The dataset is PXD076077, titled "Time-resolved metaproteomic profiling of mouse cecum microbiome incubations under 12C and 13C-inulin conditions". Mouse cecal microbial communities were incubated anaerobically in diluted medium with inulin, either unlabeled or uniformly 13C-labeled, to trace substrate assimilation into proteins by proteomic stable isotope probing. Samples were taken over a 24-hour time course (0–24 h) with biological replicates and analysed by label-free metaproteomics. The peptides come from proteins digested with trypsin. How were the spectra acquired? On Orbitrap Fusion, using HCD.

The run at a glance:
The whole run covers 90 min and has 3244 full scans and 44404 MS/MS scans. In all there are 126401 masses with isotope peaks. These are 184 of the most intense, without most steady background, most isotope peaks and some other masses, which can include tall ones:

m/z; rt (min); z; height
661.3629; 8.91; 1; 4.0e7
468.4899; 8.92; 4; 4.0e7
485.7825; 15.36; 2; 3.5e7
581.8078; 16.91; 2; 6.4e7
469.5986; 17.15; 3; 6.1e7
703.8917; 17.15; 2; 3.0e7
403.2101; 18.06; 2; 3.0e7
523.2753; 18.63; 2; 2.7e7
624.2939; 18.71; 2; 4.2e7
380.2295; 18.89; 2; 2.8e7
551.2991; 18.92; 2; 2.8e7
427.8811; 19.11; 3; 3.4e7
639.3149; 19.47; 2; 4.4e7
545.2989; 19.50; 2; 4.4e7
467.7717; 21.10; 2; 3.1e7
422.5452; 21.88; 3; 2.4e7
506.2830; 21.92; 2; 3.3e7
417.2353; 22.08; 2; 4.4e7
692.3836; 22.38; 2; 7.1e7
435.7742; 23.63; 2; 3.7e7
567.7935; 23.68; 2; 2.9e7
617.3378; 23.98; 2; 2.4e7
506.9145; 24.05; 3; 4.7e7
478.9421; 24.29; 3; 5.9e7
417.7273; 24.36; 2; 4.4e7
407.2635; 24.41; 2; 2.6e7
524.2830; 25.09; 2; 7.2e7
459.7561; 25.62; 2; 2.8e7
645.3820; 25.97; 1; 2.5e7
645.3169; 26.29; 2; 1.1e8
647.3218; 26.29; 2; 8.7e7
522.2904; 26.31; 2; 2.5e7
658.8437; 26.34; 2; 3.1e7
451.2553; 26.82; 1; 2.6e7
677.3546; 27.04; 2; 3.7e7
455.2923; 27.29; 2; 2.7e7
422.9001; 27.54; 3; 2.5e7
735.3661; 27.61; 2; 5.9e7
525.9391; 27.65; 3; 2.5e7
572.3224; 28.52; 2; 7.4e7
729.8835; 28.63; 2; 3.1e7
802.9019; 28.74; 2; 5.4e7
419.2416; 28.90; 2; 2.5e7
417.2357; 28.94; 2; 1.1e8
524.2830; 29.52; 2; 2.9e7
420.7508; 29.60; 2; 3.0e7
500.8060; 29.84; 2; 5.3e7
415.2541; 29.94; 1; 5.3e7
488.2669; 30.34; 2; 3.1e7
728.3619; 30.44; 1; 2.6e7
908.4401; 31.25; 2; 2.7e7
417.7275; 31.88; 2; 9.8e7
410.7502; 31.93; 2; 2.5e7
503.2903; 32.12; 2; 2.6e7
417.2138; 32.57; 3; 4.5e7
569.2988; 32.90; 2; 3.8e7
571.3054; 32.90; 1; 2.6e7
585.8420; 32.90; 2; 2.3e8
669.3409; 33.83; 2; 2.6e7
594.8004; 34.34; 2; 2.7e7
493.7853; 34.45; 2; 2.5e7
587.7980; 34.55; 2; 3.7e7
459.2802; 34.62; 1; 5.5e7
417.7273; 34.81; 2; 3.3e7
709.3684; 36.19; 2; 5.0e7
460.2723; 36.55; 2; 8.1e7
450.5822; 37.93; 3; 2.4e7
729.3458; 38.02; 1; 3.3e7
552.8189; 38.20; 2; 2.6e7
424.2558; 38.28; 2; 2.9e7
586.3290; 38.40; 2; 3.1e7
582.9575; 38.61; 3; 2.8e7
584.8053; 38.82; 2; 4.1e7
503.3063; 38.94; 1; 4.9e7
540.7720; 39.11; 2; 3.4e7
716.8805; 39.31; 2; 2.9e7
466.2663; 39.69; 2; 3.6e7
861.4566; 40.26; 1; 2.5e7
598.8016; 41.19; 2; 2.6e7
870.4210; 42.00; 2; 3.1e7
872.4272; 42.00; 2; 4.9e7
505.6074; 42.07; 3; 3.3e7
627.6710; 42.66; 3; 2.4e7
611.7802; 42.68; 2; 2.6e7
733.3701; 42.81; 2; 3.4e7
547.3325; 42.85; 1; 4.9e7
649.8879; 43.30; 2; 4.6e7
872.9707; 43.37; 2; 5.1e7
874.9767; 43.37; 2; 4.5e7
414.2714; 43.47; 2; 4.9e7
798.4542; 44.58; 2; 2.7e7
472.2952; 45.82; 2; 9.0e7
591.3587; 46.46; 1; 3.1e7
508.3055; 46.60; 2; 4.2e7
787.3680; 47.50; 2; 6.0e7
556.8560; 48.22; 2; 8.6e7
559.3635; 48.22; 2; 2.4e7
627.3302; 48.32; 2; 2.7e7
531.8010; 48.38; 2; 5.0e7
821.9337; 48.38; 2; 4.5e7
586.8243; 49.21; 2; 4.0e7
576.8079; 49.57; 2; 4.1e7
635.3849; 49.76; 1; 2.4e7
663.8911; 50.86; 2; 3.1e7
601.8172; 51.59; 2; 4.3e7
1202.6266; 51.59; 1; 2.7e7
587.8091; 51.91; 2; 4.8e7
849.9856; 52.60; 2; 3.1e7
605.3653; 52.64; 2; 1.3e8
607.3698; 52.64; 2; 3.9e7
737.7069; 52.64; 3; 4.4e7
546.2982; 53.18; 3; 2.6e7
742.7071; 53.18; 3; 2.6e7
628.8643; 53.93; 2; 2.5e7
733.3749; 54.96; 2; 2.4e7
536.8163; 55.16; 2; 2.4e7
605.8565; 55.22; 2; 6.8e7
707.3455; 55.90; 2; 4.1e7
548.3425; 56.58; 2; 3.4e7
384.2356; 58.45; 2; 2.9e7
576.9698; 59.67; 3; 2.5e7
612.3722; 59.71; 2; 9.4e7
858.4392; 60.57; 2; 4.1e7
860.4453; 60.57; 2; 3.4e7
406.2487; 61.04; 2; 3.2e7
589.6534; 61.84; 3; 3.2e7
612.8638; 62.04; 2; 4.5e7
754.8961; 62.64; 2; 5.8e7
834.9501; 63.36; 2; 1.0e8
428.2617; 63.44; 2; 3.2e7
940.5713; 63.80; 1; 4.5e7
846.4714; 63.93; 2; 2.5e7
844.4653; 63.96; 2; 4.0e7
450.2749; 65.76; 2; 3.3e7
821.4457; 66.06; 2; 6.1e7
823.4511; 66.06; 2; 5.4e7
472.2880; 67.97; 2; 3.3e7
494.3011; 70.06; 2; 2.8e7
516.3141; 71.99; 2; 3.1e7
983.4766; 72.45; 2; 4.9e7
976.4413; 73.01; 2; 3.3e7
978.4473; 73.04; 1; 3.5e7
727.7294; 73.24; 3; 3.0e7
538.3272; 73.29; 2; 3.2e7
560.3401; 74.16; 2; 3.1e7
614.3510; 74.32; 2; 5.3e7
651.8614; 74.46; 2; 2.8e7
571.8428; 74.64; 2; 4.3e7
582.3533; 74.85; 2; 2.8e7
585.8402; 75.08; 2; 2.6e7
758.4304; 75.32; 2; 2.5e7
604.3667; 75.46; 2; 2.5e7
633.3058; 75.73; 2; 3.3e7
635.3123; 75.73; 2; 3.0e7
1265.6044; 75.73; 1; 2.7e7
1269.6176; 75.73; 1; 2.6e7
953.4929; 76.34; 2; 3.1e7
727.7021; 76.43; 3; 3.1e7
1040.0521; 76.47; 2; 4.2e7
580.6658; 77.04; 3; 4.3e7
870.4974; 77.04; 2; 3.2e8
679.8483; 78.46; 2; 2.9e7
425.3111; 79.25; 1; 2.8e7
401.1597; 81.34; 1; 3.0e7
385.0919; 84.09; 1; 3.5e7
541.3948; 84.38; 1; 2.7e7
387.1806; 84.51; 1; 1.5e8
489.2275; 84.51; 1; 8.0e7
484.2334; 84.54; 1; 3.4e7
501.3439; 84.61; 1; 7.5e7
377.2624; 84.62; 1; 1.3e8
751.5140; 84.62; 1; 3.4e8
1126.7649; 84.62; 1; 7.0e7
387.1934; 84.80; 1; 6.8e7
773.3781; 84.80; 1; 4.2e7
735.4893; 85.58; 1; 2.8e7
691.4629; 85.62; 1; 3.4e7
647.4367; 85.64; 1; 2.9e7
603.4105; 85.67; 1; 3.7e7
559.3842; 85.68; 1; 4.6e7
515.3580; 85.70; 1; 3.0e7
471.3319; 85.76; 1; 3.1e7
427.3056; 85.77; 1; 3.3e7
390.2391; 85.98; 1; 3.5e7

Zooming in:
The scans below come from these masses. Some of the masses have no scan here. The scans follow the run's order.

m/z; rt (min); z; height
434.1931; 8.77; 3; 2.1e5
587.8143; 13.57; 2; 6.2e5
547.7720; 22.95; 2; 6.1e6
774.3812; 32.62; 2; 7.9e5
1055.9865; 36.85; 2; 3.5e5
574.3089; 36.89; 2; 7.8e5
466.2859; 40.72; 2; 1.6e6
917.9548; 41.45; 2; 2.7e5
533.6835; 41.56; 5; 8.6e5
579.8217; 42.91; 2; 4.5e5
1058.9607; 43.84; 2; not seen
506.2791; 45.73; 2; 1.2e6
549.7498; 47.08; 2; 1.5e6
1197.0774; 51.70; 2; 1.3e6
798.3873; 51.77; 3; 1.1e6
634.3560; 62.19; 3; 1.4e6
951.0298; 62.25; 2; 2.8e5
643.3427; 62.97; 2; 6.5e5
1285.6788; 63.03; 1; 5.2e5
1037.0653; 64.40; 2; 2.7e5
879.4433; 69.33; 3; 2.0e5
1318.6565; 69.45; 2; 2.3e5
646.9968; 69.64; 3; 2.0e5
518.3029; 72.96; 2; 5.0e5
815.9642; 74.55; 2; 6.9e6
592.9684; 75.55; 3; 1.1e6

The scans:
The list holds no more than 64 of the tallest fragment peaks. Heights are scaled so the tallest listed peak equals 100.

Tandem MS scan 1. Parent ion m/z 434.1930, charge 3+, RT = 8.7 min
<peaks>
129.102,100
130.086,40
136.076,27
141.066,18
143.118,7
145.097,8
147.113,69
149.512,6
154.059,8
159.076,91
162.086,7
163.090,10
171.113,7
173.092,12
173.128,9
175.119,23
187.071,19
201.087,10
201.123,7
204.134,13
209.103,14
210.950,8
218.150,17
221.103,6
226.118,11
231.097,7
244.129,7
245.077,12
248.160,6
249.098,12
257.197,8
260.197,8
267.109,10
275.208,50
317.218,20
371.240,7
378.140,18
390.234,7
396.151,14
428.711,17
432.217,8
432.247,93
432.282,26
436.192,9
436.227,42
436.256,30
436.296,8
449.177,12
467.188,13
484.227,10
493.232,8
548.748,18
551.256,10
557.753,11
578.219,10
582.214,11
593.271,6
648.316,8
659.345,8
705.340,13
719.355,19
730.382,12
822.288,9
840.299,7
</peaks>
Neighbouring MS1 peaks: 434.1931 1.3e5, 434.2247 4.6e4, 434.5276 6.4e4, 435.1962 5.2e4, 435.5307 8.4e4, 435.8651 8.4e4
Match: DAEEHAEEDKK
Est. probability: 99%
Peak assignments: y1-H2O at 129.102; y1-NH3 at 130.086; y1 at 147.113; a2 at 159.076; b2 at 187.071; y2-H2O at 257.197; y2 at 275.208; internal EEH-H2O at 378.140; y3 at 390.234; internal EEH at 396.151; y7++ at 428.711; internal AEEH at 467.188; y8-H2O++ at 484.227; y8++ at 493.232; y9-H2O++ at 548.748; y9++ at 557.753; b5 at 582.214; y10++ at 593.271; y5 at 648.316; y6 at 719.355

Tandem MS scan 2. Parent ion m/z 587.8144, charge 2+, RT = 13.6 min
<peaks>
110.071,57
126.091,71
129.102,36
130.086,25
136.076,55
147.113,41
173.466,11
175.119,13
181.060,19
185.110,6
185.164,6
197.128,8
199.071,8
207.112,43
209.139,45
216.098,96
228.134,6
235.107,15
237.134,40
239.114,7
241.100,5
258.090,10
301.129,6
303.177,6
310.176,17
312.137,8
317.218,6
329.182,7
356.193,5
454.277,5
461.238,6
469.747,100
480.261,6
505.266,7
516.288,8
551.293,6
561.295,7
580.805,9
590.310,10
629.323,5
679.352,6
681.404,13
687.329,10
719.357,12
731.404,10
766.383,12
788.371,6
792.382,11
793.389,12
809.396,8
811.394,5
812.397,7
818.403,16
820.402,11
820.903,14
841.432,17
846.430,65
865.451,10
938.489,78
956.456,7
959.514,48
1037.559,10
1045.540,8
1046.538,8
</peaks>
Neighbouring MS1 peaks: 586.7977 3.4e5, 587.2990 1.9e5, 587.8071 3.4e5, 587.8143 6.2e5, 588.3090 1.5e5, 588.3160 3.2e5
Match: HVSNITNVYK
Est. probability: 99%
Peak assignments: immonium H at 110.071; y1-H2O at 129.102; y1-NH3 at 130.086; immonium Y at 136.076; y1 at 147.113; a2 at 209.139; internal TN at 216.098; internal NI at 228.134; b2 at 237.134; y2 at 310.176; internal NIT at 329.182; y8-NH3++ at 461.238; y8++ at 469.747; b5 at 551.293; b7 at 766.383; b8 at 865.451; y8 at 938.489; y9 at 1037.559

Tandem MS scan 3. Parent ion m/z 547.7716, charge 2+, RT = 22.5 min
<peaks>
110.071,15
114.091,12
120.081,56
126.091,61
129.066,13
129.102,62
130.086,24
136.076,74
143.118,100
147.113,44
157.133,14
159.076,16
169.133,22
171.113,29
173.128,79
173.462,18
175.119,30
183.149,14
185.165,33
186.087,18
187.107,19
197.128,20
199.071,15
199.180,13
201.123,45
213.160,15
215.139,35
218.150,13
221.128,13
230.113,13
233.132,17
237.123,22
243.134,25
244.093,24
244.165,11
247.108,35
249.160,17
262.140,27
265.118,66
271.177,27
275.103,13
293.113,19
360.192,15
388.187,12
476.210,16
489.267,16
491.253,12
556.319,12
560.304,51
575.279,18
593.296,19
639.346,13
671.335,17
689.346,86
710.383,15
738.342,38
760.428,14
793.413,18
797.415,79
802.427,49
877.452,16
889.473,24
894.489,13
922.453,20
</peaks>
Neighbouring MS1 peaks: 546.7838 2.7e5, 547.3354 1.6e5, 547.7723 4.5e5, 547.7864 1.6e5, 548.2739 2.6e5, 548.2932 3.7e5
Match: EYIEDALGGK
Est. probability: 80%
Competing matches: EYLVEQADK 5%
Peak assignments under the best match: y1-H2O at 129.102; y1-NH3 at 130.086; immonium Y at 136.076; y1 at 147.113; y2-NH3 at 187.107; a2 at 265.118; b2-H2O at 275.103; b2 at 293.113; b3-H2O at 388.187; y6 at 560.304; y7-H2O at 671.335; y7 at 689.346; y8 at 802.427

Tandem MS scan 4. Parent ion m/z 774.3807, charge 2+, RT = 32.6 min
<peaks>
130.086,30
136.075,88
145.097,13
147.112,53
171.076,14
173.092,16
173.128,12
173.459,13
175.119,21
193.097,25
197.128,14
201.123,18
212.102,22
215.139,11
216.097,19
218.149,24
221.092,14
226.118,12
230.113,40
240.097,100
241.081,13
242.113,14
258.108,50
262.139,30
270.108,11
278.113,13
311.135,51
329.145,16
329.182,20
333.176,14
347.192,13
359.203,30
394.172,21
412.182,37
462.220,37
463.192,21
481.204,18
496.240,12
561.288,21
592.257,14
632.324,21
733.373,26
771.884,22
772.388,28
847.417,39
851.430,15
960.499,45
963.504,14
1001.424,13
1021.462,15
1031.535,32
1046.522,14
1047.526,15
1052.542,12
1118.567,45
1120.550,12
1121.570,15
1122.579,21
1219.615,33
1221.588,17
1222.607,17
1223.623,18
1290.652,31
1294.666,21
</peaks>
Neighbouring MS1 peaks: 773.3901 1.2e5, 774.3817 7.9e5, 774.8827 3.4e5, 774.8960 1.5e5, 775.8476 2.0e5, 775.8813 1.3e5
Match: EQATSALNTAVDEAK
Est. probability: 99%
Peak assignments: y1-NH3 at 130.086; internal AT-CO at 145.097; y1 at 147.112; internal AT at 173.092; y2-NH3 at 201.123; internal NT at 216.097; y2 at 218.149; a2 at 230.113; b2-H2O at 240.097; b2-NH3 at 241.081; b2 at 258.108; b3-H2O at 311.135; b3 at 329.145; y3-H2O at 329.182; y3 at 347.192; b4-H2O at 412.182; y4 at 462.220; y5 at 561.288; y6 at 632.324; y7 at 733.373; y8 at 847.417; y9 at 960.499; y10 at 1031.535; y11 at 1118.567; y12 at 1219.615; y13 at 1290.652

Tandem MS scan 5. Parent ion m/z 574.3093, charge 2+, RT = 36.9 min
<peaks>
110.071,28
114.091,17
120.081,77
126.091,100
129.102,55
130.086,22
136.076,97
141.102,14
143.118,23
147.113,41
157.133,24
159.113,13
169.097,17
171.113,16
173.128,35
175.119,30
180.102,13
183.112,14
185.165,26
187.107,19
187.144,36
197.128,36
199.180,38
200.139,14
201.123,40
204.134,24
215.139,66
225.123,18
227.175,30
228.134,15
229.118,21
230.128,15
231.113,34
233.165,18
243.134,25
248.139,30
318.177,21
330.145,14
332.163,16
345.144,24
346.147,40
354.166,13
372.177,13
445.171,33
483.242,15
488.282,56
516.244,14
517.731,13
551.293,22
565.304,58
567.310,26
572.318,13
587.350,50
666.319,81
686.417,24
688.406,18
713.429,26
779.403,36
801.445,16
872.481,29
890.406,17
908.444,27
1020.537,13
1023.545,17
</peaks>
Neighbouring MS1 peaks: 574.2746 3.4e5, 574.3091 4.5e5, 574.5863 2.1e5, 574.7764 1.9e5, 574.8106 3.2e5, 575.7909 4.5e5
Match: QFADVVGLNGK
Est. probability: 99%
Peak assignments: immonium F at 120.081; y1-H2O at 129.102; y1-NH3 at 130.086; y1 at 147.113; y2-NH3 at 187.107; y2 at 204.134; a2 at 248.139; y3 at 318.177; b3-NH3 at 330.145; b4-NH3 at 445.171; y5 at 488.282; precursor-H2O++ at 565.304; y6 at 587.350; y7 at 686.417; y8 at 801.445; y9 at 872.481

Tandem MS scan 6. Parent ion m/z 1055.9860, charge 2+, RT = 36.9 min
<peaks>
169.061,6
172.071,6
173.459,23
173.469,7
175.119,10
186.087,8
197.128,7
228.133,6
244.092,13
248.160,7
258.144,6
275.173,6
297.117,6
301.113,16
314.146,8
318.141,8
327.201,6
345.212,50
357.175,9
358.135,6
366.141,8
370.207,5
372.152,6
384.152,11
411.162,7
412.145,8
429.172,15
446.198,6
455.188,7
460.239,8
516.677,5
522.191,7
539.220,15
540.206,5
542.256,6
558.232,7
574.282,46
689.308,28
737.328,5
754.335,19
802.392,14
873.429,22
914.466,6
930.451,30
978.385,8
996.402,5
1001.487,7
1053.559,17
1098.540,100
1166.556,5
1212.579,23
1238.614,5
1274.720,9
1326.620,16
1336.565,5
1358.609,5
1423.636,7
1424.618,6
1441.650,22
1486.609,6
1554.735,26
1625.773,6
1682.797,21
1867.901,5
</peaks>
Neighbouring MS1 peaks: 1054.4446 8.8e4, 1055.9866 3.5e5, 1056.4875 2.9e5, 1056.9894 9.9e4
Match: unidentified

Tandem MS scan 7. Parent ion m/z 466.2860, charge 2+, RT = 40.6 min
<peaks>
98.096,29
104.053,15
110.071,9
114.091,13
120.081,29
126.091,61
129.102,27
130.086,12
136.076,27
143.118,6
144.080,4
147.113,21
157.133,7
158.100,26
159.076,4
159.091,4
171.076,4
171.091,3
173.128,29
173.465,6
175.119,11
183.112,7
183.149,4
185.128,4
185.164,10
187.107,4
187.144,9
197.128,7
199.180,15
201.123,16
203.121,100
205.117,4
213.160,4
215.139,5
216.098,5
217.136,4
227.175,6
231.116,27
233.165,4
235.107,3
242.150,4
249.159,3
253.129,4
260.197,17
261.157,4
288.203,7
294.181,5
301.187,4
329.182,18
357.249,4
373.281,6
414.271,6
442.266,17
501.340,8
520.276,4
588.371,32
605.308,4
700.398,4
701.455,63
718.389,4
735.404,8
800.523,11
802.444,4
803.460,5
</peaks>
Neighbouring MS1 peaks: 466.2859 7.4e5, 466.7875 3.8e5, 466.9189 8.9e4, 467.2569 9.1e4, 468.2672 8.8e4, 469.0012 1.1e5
Match: MVISGAILK
Est. probability: 50%
Competing matches: MVISGALLK 50%
Peak assignments under the best match: immonium M at 104.053; y1-H2O at 129.102; y1-NH3 at 130.086; y1 at 147.113; a2 at 203.121; internal SGA at 216.098; b2 at 231.116; internal GAI at 242.150; y2 at 260.197; internal ISGA at 329.182; y3 at 373.281; y5 at 501.340; y6 at 588.371; y7 at 701.455; y8 at 800.523

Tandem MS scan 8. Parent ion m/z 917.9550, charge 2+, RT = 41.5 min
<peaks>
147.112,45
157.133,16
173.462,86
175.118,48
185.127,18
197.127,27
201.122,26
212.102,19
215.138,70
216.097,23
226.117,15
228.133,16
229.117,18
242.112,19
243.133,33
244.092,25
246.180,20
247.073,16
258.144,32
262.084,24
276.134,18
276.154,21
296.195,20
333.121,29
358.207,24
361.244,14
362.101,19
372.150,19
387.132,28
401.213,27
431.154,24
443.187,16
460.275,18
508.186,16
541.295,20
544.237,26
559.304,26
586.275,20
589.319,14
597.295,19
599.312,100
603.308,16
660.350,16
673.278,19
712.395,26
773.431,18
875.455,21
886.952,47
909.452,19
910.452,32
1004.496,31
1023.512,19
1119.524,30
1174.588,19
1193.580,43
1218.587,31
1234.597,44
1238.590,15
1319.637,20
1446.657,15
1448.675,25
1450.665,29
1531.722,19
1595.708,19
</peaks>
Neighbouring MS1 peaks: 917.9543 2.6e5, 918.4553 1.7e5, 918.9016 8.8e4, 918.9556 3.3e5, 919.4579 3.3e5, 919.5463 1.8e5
Match: TC[+57.0215]AYTNHTILAEALEK
Est. probability: 90%
Peak assignments: y1 at 147.112; y2-H2O at 258.144; b2 at 262.084; y2 at 276.154; b3 at 333.121; y4 at 460.275; y5 at 589.319; y6 at 660.350; y7 at 773.431; b13 at 1446.657

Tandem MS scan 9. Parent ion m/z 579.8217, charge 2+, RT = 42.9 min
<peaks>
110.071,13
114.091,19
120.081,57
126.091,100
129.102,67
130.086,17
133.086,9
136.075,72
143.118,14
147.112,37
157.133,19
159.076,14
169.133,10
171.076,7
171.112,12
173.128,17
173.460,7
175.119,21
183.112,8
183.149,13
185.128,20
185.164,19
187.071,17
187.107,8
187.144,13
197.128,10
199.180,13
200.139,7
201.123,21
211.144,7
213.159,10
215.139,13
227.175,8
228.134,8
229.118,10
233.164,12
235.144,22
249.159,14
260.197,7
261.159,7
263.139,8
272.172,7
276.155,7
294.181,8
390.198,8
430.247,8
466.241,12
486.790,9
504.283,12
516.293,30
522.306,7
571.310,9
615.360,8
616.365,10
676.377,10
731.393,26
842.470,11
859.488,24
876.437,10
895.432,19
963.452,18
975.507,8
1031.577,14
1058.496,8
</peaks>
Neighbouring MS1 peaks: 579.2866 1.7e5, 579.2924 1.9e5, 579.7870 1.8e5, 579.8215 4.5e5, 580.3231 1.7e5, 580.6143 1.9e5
Match: DALKDLLNEK
Est. probability: 99%
Peak assignments: y1-H2O at 129.102; y1-NH3 at 130.086; y1 at 147.112; a2 at 159.076; b2 at 187.071; b5-H2O++ at 263.139; y2 at 276.155; y3 at 390.198; y7++ at 430.247; y8++ at 486.790; y9++ at 522.306; precursor-NH3++ at 571.310; y5 at 616.365; y6 at 731.393; y7 at 859.488

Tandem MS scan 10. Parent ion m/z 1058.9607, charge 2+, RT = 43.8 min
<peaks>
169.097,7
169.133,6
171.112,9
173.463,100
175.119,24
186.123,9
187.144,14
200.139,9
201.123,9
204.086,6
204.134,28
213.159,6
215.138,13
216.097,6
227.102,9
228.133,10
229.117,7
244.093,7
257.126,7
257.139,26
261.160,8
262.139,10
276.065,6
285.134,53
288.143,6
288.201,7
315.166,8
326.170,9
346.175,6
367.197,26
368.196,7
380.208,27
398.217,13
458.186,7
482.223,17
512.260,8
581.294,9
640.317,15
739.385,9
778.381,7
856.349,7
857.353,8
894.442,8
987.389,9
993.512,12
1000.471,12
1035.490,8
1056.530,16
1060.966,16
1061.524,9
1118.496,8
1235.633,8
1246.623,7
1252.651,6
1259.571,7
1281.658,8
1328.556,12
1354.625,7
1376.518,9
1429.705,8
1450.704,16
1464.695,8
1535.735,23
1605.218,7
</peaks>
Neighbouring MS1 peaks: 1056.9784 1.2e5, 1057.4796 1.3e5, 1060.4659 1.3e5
Match: HFLNQVC[+57.0215]TQMC[+57.0215]DVDYGK isolated at M+2
Est. probability: 99%
Peak assignments: y2-H2O at 186.123; y2 at 204.134; a2 at 257.139; b2 at 285.134; y3 at 367.197; b3-H2O at 380.208; b3 at 398.217; y4 at 482.223; b4 at 512.260; y5 at 581.294; b5 at 640.317; b6 at 739.385; y7 at 856.349; y7 isotope at 857.353; y8 at 987.389; b8 at 1000.471; b10 at 1259.571; y11 at 1376.518

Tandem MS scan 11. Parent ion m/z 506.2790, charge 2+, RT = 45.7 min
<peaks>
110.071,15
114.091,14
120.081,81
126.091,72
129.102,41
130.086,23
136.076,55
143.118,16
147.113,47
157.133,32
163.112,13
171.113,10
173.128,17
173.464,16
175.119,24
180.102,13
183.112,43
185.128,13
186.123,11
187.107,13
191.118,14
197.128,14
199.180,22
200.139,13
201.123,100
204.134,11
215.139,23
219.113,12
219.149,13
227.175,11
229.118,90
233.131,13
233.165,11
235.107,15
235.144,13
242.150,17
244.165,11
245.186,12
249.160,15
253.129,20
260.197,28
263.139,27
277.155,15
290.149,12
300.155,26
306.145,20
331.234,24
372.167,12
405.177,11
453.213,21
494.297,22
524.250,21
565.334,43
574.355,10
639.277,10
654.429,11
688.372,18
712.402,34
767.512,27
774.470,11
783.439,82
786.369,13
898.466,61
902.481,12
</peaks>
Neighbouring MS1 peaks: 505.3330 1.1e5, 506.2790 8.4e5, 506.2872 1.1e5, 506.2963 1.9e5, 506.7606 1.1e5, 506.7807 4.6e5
Match: LDAFAYAIK
Est. probability: 99%
Peak assignments: immonium F at 120.081; y1-H2O at 129.102; y1-NH3 at 130.086; immonium Y at 136.076; y1 at 147.113; internal AI-CO at 157.133; internal AI at 185.128; internal AF-CO at 191.118; a2 at 201.123; internal AF at 219.113; b2 at 229.118; internal AY at 235.107; y2 at 260.197; internal AFA at 290.149; b3 at 300.155; internal AYA at 306.145; y3 at 331.234; internal DAFA at 405.177; internal AFAY at 453.213; y4 at 494.297; y5 at 565.334; y6 at 712.402; y7 at 783.439; y8 at 898.466

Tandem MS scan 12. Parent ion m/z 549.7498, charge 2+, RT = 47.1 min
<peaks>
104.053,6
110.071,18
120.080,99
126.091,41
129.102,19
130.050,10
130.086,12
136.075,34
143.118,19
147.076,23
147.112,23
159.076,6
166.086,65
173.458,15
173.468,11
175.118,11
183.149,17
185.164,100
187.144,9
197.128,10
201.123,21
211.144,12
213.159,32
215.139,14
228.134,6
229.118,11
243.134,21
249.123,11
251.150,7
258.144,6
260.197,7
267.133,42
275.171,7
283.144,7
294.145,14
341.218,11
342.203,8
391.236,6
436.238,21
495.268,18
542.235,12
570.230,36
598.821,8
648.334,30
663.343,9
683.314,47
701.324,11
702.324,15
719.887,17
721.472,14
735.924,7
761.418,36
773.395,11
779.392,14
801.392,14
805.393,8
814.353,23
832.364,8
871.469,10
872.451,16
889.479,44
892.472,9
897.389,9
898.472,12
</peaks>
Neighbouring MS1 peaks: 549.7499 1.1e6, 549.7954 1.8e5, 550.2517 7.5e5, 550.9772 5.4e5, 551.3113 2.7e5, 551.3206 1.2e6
Match: EGTYHIMTF
Est. probability: 60%
Peak assignments: immonium M at 104.053; immonium H at 110.071; immonium F at 120.080; immonium Y at 136.075; a2 at 159.076; y1 at 166.086; y2-H2O at 249.123; y2 at 267.133; b5-H2O at 570.230; b6-H2O at 683.314; b6 at 701.324; b7-H2O at 814.353; b7 at 832.364

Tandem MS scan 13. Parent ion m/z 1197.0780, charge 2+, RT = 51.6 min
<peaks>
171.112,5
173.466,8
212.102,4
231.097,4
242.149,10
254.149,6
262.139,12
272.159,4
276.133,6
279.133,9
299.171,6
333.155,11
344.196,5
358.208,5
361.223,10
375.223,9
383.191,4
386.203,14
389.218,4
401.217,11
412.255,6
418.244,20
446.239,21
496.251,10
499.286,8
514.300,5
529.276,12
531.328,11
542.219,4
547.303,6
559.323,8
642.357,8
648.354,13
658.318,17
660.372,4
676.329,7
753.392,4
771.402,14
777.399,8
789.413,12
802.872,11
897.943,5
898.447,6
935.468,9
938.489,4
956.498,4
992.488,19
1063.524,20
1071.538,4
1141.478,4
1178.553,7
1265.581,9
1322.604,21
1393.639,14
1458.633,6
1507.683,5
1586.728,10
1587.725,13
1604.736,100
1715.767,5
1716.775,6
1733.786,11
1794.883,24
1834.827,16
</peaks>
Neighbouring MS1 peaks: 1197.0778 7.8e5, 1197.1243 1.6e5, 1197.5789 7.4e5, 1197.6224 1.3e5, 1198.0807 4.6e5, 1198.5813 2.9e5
Match: IGAFGLTEPNAGSDAGGTETTALDK
Est. probability: 99%
Peak assignments: b2 at 171.112; internal PN at 212.102; internal TE at 231.097; b3 at 242.149; internal GLT-H2O at 254.149; y2 at 262.139; internal GLT at 272.159; internal GAF at 276.133; internal GAFG at 333.155; a4 at 361.223; y3 at 375.223; b4 at 389.218; a5 at 418.244; b5 at 446.239; a6 at 531.328; internal PNAGSD at 542.219; y5 at 547.303; b6 at 559.323; b7-H2O at 642.357; y6 at 648.354; b7 at 660.372; b8-H2O at 771.402; y7 at 777.399; b8 at 789.413; y17++ at 802.872; y9 at 935.468; y10 at 992.488; y11 at 1063.524; b11 at 1071.538; y12 at 1178.553; y13 at 1265.581; y14 at 1322.604; y15 at 1393.639; y16 at 1507.683; y17-H2O at 1586.728; y17-H2O isotope at 1587.725; y17 at 1604.736; y18-H2O at 1715.767; y18-H2O isotope at 1716.775; y18 at 1733.786; y19 at 1834.827

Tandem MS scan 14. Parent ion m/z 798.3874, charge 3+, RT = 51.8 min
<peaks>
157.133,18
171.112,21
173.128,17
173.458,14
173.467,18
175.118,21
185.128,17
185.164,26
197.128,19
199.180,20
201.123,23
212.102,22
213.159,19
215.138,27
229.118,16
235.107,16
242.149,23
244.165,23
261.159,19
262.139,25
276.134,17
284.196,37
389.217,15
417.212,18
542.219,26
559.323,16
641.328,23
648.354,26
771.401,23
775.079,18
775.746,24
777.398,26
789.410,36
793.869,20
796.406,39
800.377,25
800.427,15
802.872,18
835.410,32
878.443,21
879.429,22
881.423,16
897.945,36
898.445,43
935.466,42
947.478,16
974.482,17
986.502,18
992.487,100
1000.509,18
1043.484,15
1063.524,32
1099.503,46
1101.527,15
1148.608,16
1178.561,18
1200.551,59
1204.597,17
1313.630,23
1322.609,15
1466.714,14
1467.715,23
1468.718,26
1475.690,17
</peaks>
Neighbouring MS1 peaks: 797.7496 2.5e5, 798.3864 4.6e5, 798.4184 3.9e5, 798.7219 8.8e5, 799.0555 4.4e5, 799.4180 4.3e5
Same neutral mass as scan 13, at another charge and at about the same time. Shared peaks include that scan's y6, y7, y9, y10, y11, y12, y14 and y17++.
Match: IGAFGLTEPNAGSDAGGTETTALDK
Est. probability: 99%
Peak assignments: b2 at 171.112; b3 at 242.149; y2 at 262.139; internal GAF at 276.134; b4 at 389.217; internal PNAGSD at 542.219; b6 at 559.323; y6 at 648.354; b8-H2O at 771.401; y7 at 777.398; b8 at 789.410; y17-H2O++ at 793.869; y17++ at 802.872; y8 at 878.443; y9 at 935.466; y10-H2O at 974.482; y10 at 992.487; b10 at 1000.509; y11 at 1063.524; y12 at 1178.561; y14 at 1322.609

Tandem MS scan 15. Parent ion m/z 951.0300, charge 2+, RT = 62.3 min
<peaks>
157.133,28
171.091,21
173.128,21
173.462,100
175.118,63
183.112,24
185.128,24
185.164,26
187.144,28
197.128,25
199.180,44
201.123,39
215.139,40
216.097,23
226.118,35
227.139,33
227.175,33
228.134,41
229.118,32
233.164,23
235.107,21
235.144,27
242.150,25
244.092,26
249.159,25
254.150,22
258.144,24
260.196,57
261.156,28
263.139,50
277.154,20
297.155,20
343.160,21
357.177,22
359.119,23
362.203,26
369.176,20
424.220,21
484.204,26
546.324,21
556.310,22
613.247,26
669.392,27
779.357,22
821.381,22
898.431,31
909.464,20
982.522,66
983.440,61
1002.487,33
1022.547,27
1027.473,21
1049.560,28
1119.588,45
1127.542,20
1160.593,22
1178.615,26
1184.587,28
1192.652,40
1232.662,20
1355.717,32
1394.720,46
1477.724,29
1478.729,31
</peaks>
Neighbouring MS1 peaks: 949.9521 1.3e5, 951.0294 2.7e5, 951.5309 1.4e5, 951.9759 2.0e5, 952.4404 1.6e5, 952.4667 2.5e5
Match: LLSQNLIHPAYDYILK
Est. probability: 90%
Peak assignments: a2 at 199.180; b2 at 227.175; y2 at 260.196; b5 at 556.310; b6 at 669.392; y8 at 982.522; y9 at 1119.588; y10 at 1232.662

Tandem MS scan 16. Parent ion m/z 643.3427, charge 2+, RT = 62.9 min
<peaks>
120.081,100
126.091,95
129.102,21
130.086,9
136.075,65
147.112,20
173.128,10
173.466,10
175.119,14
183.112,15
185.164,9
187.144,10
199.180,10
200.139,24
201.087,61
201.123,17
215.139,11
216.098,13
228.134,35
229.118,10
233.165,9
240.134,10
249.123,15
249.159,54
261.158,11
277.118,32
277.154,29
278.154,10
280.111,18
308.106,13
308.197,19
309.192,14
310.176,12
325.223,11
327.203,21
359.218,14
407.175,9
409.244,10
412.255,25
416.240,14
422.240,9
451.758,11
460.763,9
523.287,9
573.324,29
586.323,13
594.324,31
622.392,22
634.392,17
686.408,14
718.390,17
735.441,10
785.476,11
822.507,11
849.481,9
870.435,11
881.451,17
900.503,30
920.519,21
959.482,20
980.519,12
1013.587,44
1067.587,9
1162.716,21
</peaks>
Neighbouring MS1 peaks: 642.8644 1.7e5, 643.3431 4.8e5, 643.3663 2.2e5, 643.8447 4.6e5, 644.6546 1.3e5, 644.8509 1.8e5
Match: QVVPPLTNAFEA
Est. probability: 99%
Peak assignments: immonium F at 120.081; a2 at 200.139; y2-H2O at 201.087; b2 at 228.134; internal PPL at 308.197; b3-H2O at 309.192; b3-NH3 at 310.176; b3 at 327.203; internal PPLT at 409.244; internal PPLTN at 523.287; internal PPLTNA at 594.324; b6 at 634.392; b7 at 735.441; b8 at 849.481; b9 at 920.519; y9 at 959.482; b10 at 1067.587

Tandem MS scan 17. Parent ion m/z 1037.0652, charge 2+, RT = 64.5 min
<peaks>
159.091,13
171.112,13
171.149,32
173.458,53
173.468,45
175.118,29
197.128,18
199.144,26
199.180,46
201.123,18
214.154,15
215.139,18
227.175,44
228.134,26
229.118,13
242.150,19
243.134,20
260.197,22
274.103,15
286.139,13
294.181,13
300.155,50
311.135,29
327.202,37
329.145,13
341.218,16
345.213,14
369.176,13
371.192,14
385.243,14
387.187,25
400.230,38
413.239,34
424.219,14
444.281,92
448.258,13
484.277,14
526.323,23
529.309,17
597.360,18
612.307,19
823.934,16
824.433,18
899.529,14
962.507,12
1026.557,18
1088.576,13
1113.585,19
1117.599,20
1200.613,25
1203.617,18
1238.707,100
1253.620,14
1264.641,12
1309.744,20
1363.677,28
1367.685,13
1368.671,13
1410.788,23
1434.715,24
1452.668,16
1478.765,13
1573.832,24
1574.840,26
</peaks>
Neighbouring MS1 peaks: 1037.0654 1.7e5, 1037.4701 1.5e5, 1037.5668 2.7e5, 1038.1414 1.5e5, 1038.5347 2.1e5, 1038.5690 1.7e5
Match: IIIGELAYSSGPNNSLPSIK
Est. probability: 90%
Peak assignments: a2 at 199.180; b2 at 227.175; y2 at 260.197; internal IGE at 300.155; internal SSGP at 329.145; internal GELA at 371.192; internal IIGE at 413.239; y4 at 444.281; b5 at 526.323; y10 at 1026.557; y11 at 1113.585; y12 at 1200.613; y13 at 1363.677; y14 at 1434.715

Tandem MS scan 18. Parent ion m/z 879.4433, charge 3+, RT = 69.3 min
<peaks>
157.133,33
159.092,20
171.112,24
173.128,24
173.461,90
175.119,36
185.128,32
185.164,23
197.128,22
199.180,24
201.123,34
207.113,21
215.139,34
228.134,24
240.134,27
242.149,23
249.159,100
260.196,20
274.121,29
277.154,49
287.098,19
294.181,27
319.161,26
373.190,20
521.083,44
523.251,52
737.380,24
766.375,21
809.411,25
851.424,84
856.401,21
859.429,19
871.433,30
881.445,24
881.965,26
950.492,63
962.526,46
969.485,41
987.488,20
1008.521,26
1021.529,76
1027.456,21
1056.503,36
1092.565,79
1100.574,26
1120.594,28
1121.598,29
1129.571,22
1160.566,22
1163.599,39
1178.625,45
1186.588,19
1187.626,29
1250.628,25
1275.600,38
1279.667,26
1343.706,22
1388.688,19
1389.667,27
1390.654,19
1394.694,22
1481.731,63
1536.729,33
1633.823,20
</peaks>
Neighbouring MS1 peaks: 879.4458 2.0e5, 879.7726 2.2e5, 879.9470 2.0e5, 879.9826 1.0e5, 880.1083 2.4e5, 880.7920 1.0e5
Match: ALAETDATTIIGGGDSAAAVNTLGFGDK
Est. probability: 90%
Peak assignments: a2 at 157.133; b2 at 185.128; internal IGG at 228.134; internal AAV at 242.149; internal GGGD at 287.098; y3 at 319.161; y5 at 523.251; y7 at 737.380; y8 at 851.424; b9-H2O at 856.401; y9 at 950.492; b10-H2O at 969.485; b10 at 987.488; y10 at 1021.529; y11 at 1092.565; b11 at 1100.574; y12 at 1163.599; y13 at 1250.628; y17 at 1536.729

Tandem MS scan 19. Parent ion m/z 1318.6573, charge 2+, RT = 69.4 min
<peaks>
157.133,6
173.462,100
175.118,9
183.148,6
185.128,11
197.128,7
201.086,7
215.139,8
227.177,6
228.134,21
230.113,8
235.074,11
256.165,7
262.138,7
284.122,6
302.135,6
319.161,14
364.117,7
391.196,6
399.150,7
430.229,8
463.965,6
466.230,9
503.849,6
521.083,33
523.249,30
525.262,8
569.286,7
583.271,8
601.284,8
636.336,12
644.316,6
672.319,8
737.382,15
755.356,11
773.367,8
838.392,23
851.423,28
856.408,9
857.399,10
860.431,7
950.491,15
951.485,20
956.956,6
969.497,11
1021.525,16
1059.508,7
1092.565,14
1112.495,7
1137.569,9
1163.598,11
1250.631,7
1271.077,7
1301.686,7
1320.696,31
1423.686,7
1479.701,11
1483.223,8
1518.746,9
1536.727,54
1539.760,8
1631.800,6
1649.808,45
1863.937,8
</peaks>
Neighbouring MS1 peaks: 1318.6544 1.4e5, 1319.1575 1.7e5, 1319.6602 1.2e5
Same neutral mass as scan 18, at another charge and at about the same time. Shared peaks include scan 18's y7, y8, y9, y10, y11, y12, y13 and y17.
Match: ALAETDATTIIGGGDSAAAVNTLGFGDK
Est. probability: 99%
Peak assignments: a2 at 157.133; b2 at 185.128; internal TI-H2O at 197.128; internal AE at 201.086; internal TI at 215.139; internal II at 227.177; internal IGG at 228.134; internal SAA at 230.113; b3 at 256.165; y2 at 262.138; y3-NH3 at 302.135; y3 at 319.161; y4 at 466.230; y5 at 523.249; b6-H2O at 583.271; b6 at 601.284; y6 at 636.336; b7 at 672.319; y7 at 737.382; b8-H2O at 755.356; b8 at 773.367; y8 at 851.423; b9-H2O at 856.408; y9 at 950.491; y10 at 1021.525; y11 at 1092.565; y12 at 1163.598; y13 at 1250.631; y16 at 1479.701; y17 at 1536.727; y18-H2O at 1631.800; y18 at 1649.808; y20 at 1863.937

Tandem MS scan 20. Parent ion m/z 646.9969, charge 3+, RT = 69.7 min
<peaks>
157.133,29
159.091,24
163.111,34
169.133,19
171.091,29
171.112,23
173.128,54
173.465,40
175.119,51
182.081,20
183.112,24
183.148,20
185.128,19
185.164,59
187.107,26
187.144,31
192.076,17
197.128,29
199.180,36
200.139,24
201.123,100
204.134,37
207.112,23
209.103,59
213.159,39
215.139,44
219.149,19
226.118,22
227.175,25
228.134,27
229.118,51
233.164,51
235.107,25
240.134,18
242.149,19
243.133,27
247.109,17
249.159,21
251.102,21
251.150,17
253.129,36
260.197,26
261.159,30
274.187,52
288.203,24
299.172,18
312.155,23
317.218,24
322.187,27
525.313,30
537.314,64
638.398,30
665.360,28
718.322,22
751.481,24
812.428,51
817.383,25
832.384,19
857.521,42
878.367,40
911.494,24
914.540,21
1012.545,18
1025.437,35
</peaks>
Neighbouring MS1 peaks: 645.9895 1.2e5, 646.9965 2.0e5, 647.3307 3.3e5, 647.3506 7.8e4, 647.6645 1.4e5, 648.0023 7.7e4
Match: AHLDYYDFYLLHALGK
Est. probability: 99%
Peak assignments: y2-NH3 at 187.107; y2 at 204.134; b2 at 209.103; y3 at 317.218; b3 at 322.187; y5 at 525.313; y6 at 638.398; y7 at 751.481; b7 at 878.367; y8 at 914.540; b8 at 1025.437

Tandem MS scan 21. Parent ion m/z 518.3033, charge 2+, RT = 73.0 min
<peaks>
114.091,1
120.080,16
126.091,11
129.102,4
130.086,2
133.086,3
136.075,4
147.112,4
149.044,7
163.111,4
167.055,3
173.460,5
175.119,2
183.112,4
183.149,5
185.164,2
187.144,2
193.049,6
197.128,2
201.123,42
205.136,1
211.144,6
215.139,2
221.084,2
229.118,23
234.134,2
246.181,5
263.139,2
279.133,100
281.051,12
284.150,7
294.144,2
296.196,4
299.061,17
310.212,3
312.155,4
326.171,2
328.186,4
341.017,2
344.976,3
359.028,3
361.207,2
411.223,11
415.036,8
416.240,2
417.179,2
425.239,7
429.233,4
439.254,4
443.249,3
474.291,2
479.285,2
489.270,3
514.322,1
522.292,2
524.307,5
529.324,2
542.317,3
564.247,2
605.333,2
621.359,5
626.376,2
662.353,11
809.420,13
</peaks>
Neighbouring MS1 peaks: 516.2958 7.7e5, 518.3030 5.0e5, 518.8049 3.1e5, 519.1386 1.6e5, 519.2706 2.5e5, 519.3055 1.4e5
Match: no peptide assigned

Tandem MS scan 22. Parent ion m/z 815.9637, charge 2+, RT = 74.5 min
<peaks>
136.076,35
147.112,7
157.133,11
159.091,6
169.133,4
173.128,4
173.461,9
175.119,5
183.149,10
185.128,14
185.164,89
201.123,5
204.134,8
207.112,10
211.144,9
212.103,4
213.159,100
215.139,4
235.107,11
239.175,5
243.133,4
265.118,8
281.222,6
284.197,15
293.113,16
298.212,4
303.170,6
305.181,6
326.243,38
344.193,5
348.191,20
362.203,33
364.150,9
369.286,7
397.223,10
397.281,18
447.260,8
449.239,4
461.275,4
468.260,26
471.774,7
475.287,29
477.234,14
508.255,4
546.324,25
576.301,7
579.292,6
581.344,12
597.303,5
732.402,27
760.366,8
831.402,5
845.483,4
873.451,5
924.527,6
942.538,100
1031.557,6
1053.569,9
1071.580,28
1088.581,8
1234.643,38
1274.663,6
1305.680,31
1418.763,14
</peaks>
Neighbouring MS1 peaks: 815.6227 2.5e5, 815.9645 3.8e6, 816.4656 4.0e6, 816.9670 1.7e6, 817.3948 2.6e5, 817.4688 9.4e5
Match: LVIAYEPIWAIGTGK
Est. probability: 80%
Competing matches: IVIAYEPIWAIGTGK 15%
Peak assignments under the best match: immonium Y at 136.076; y1 at 147.112; internal IA-CO at 157.133; immonium W at 159.091; internal PI-CO at 183.149; internal IA at 185.128; a2 at 185.164; y2 at 204.134; internal AY-CO at 207.112; internal PI at 211.144; b2 at 213.159; internal AY at 235.107; internal YE-CO at 265.118; internal VIA at 284.197; internal YE at 293.113; y3 at 305.181; b3 at 326.243; y4-H2O at 344.193; internal IAY at 348.191; y4 at 362.203; internal AYE at 364.150; a4 at 369.286; internal PIW at 397.223; b4 at 397.281; internal VIAY at 447.260; internal PIWA at 468.260; y9++ at 471.774; y5 at 475.287; internal IAYE at 477.234; y6 at 546.324; internal PIWAI at 581.344; y7 at 732.402; y8 at 845.483; y9-H2O at 924.527; y9 at 942.538; y10-H2O at 1053.569; y10 at 1071.580; y11 at 1234.643; y12 at 1305.680; y13 at 1418.763

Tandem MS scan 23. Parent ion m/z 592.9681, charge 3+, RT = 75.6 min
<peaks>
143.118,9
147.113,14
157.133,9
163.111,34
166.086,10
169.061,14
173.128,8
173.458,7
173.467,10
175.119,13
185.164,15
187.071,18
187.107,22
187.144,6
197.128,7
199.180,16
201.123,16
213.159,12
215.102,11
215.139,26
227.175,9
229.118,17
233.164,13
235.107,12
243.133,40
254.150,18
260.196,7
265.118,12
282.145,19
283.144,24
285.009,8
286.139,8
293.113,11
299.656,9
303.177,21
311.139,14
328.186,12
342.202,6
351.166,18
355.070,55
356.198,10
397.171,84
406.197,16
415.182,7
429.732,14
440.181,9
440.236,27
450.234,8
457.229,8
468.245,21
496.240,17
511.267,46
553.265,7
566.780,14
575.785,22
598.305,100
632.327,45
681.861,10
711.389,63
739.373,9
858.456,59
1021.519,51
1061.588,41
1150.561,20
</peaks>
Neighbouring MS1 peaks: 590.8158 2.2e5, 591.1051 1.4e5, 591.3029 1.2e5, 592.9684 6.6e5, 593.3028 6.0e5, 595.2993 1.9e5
Match: EGLDVLEYFISAHGAR
Est. probability: 99%
Peak assignments: b2-H2O at 169.061; internal IS-CO at 173.128; y1 at 175.119; internal VL-CO at 185.164; b2 at 187.071; internal DV-CO at 187.107; internal IS at 201.123; internal VL at 213.159; internal DV at 215.102; internal LE-CO at 215.139; internal LD at 229.118; internal LE at 243.133; internal EY-CO at 265.118; b3-H2O at 282.145; internal YF-CO at 283.144; internal GLD at 286.139; internal EY at 293.113; y6++ at 299.656; y3 at 303.177; internal YF at 311.139; internal LDV at 328.186; internal VLE at 342.202; y7++ at 356.198; b4-H2O at 397.171; internal LEY at 406.197; b4 at 415.182; y8++ at 429.732; internal EYF at 440.181; y4 at 440.236; internal DVLE at 457.229; b5-H2O at 496.240; internal LEYF at 553.265; y10-H2O++ at 566.780; y10++ at 575.785; y6 at 598.305; y11++ at 632.327; y12++ at 681.861; y7 at 711.389; y13++ at 739.373; y8 at 858.456; y9 at 1021.519; y10 at 1150.561

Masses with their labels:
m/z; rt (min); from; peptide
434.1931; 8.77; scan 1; DAEEHAEEDKK
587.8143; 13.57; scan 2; HVSNITNVYK
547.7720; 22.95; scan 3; EYIEDALGGK (uncertain)
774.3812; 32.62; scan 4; EQATSALNTAVDEAK
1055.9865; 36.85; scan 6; unassigned
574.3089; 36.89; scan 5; QFADVVGLNGK
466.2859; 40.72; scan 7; MVISGAILK (I or L uncertain)
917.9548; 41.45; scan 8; TC[+57.0215]AYTNHTILAEALEK
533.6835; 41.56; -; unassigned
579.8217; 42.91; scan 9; DALKDLLNEK
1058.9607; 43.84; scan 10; HFLNQVC[+57.0215]TQMC[+57.0215]DVDYGK isolated at M+2
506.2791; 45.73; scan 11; LDAFAYAIK
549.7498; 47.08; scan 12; EGTYHIMTF (uncertain)
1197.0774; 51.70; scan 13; IGAFGLTEPNAGSDAGGTETTALDK
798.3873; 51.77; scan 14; IGAFGLTEPNAGSDAGGTETTALDK
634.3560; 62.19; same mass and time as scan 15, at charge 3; LLSQNLIHPAYDYILK
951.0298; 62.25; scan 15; LLSQNLIHPAYDYILK
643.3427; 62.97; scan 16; QVVPPLTNAFEA
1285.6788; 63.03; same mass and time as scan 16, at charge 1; QVVPPLTNAFEA
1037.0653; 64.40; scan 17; IIIGELAYSSGPNNSLPSIK
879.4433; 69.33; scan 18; ALAETDATTIIGGGDSAAAVNTLGFGDK
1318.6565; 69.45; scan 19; ALAETDATTIIGGGDSAAAVNTLGFGDK
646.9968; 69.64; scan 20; AHLDYYDFYLLHALGK
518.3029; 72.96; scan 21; unassigned
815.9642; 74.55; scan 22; LVIAYEPIWAIGTGK (I or L uncertain)
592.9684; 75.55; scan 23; EGLDVLEYFISAHGAR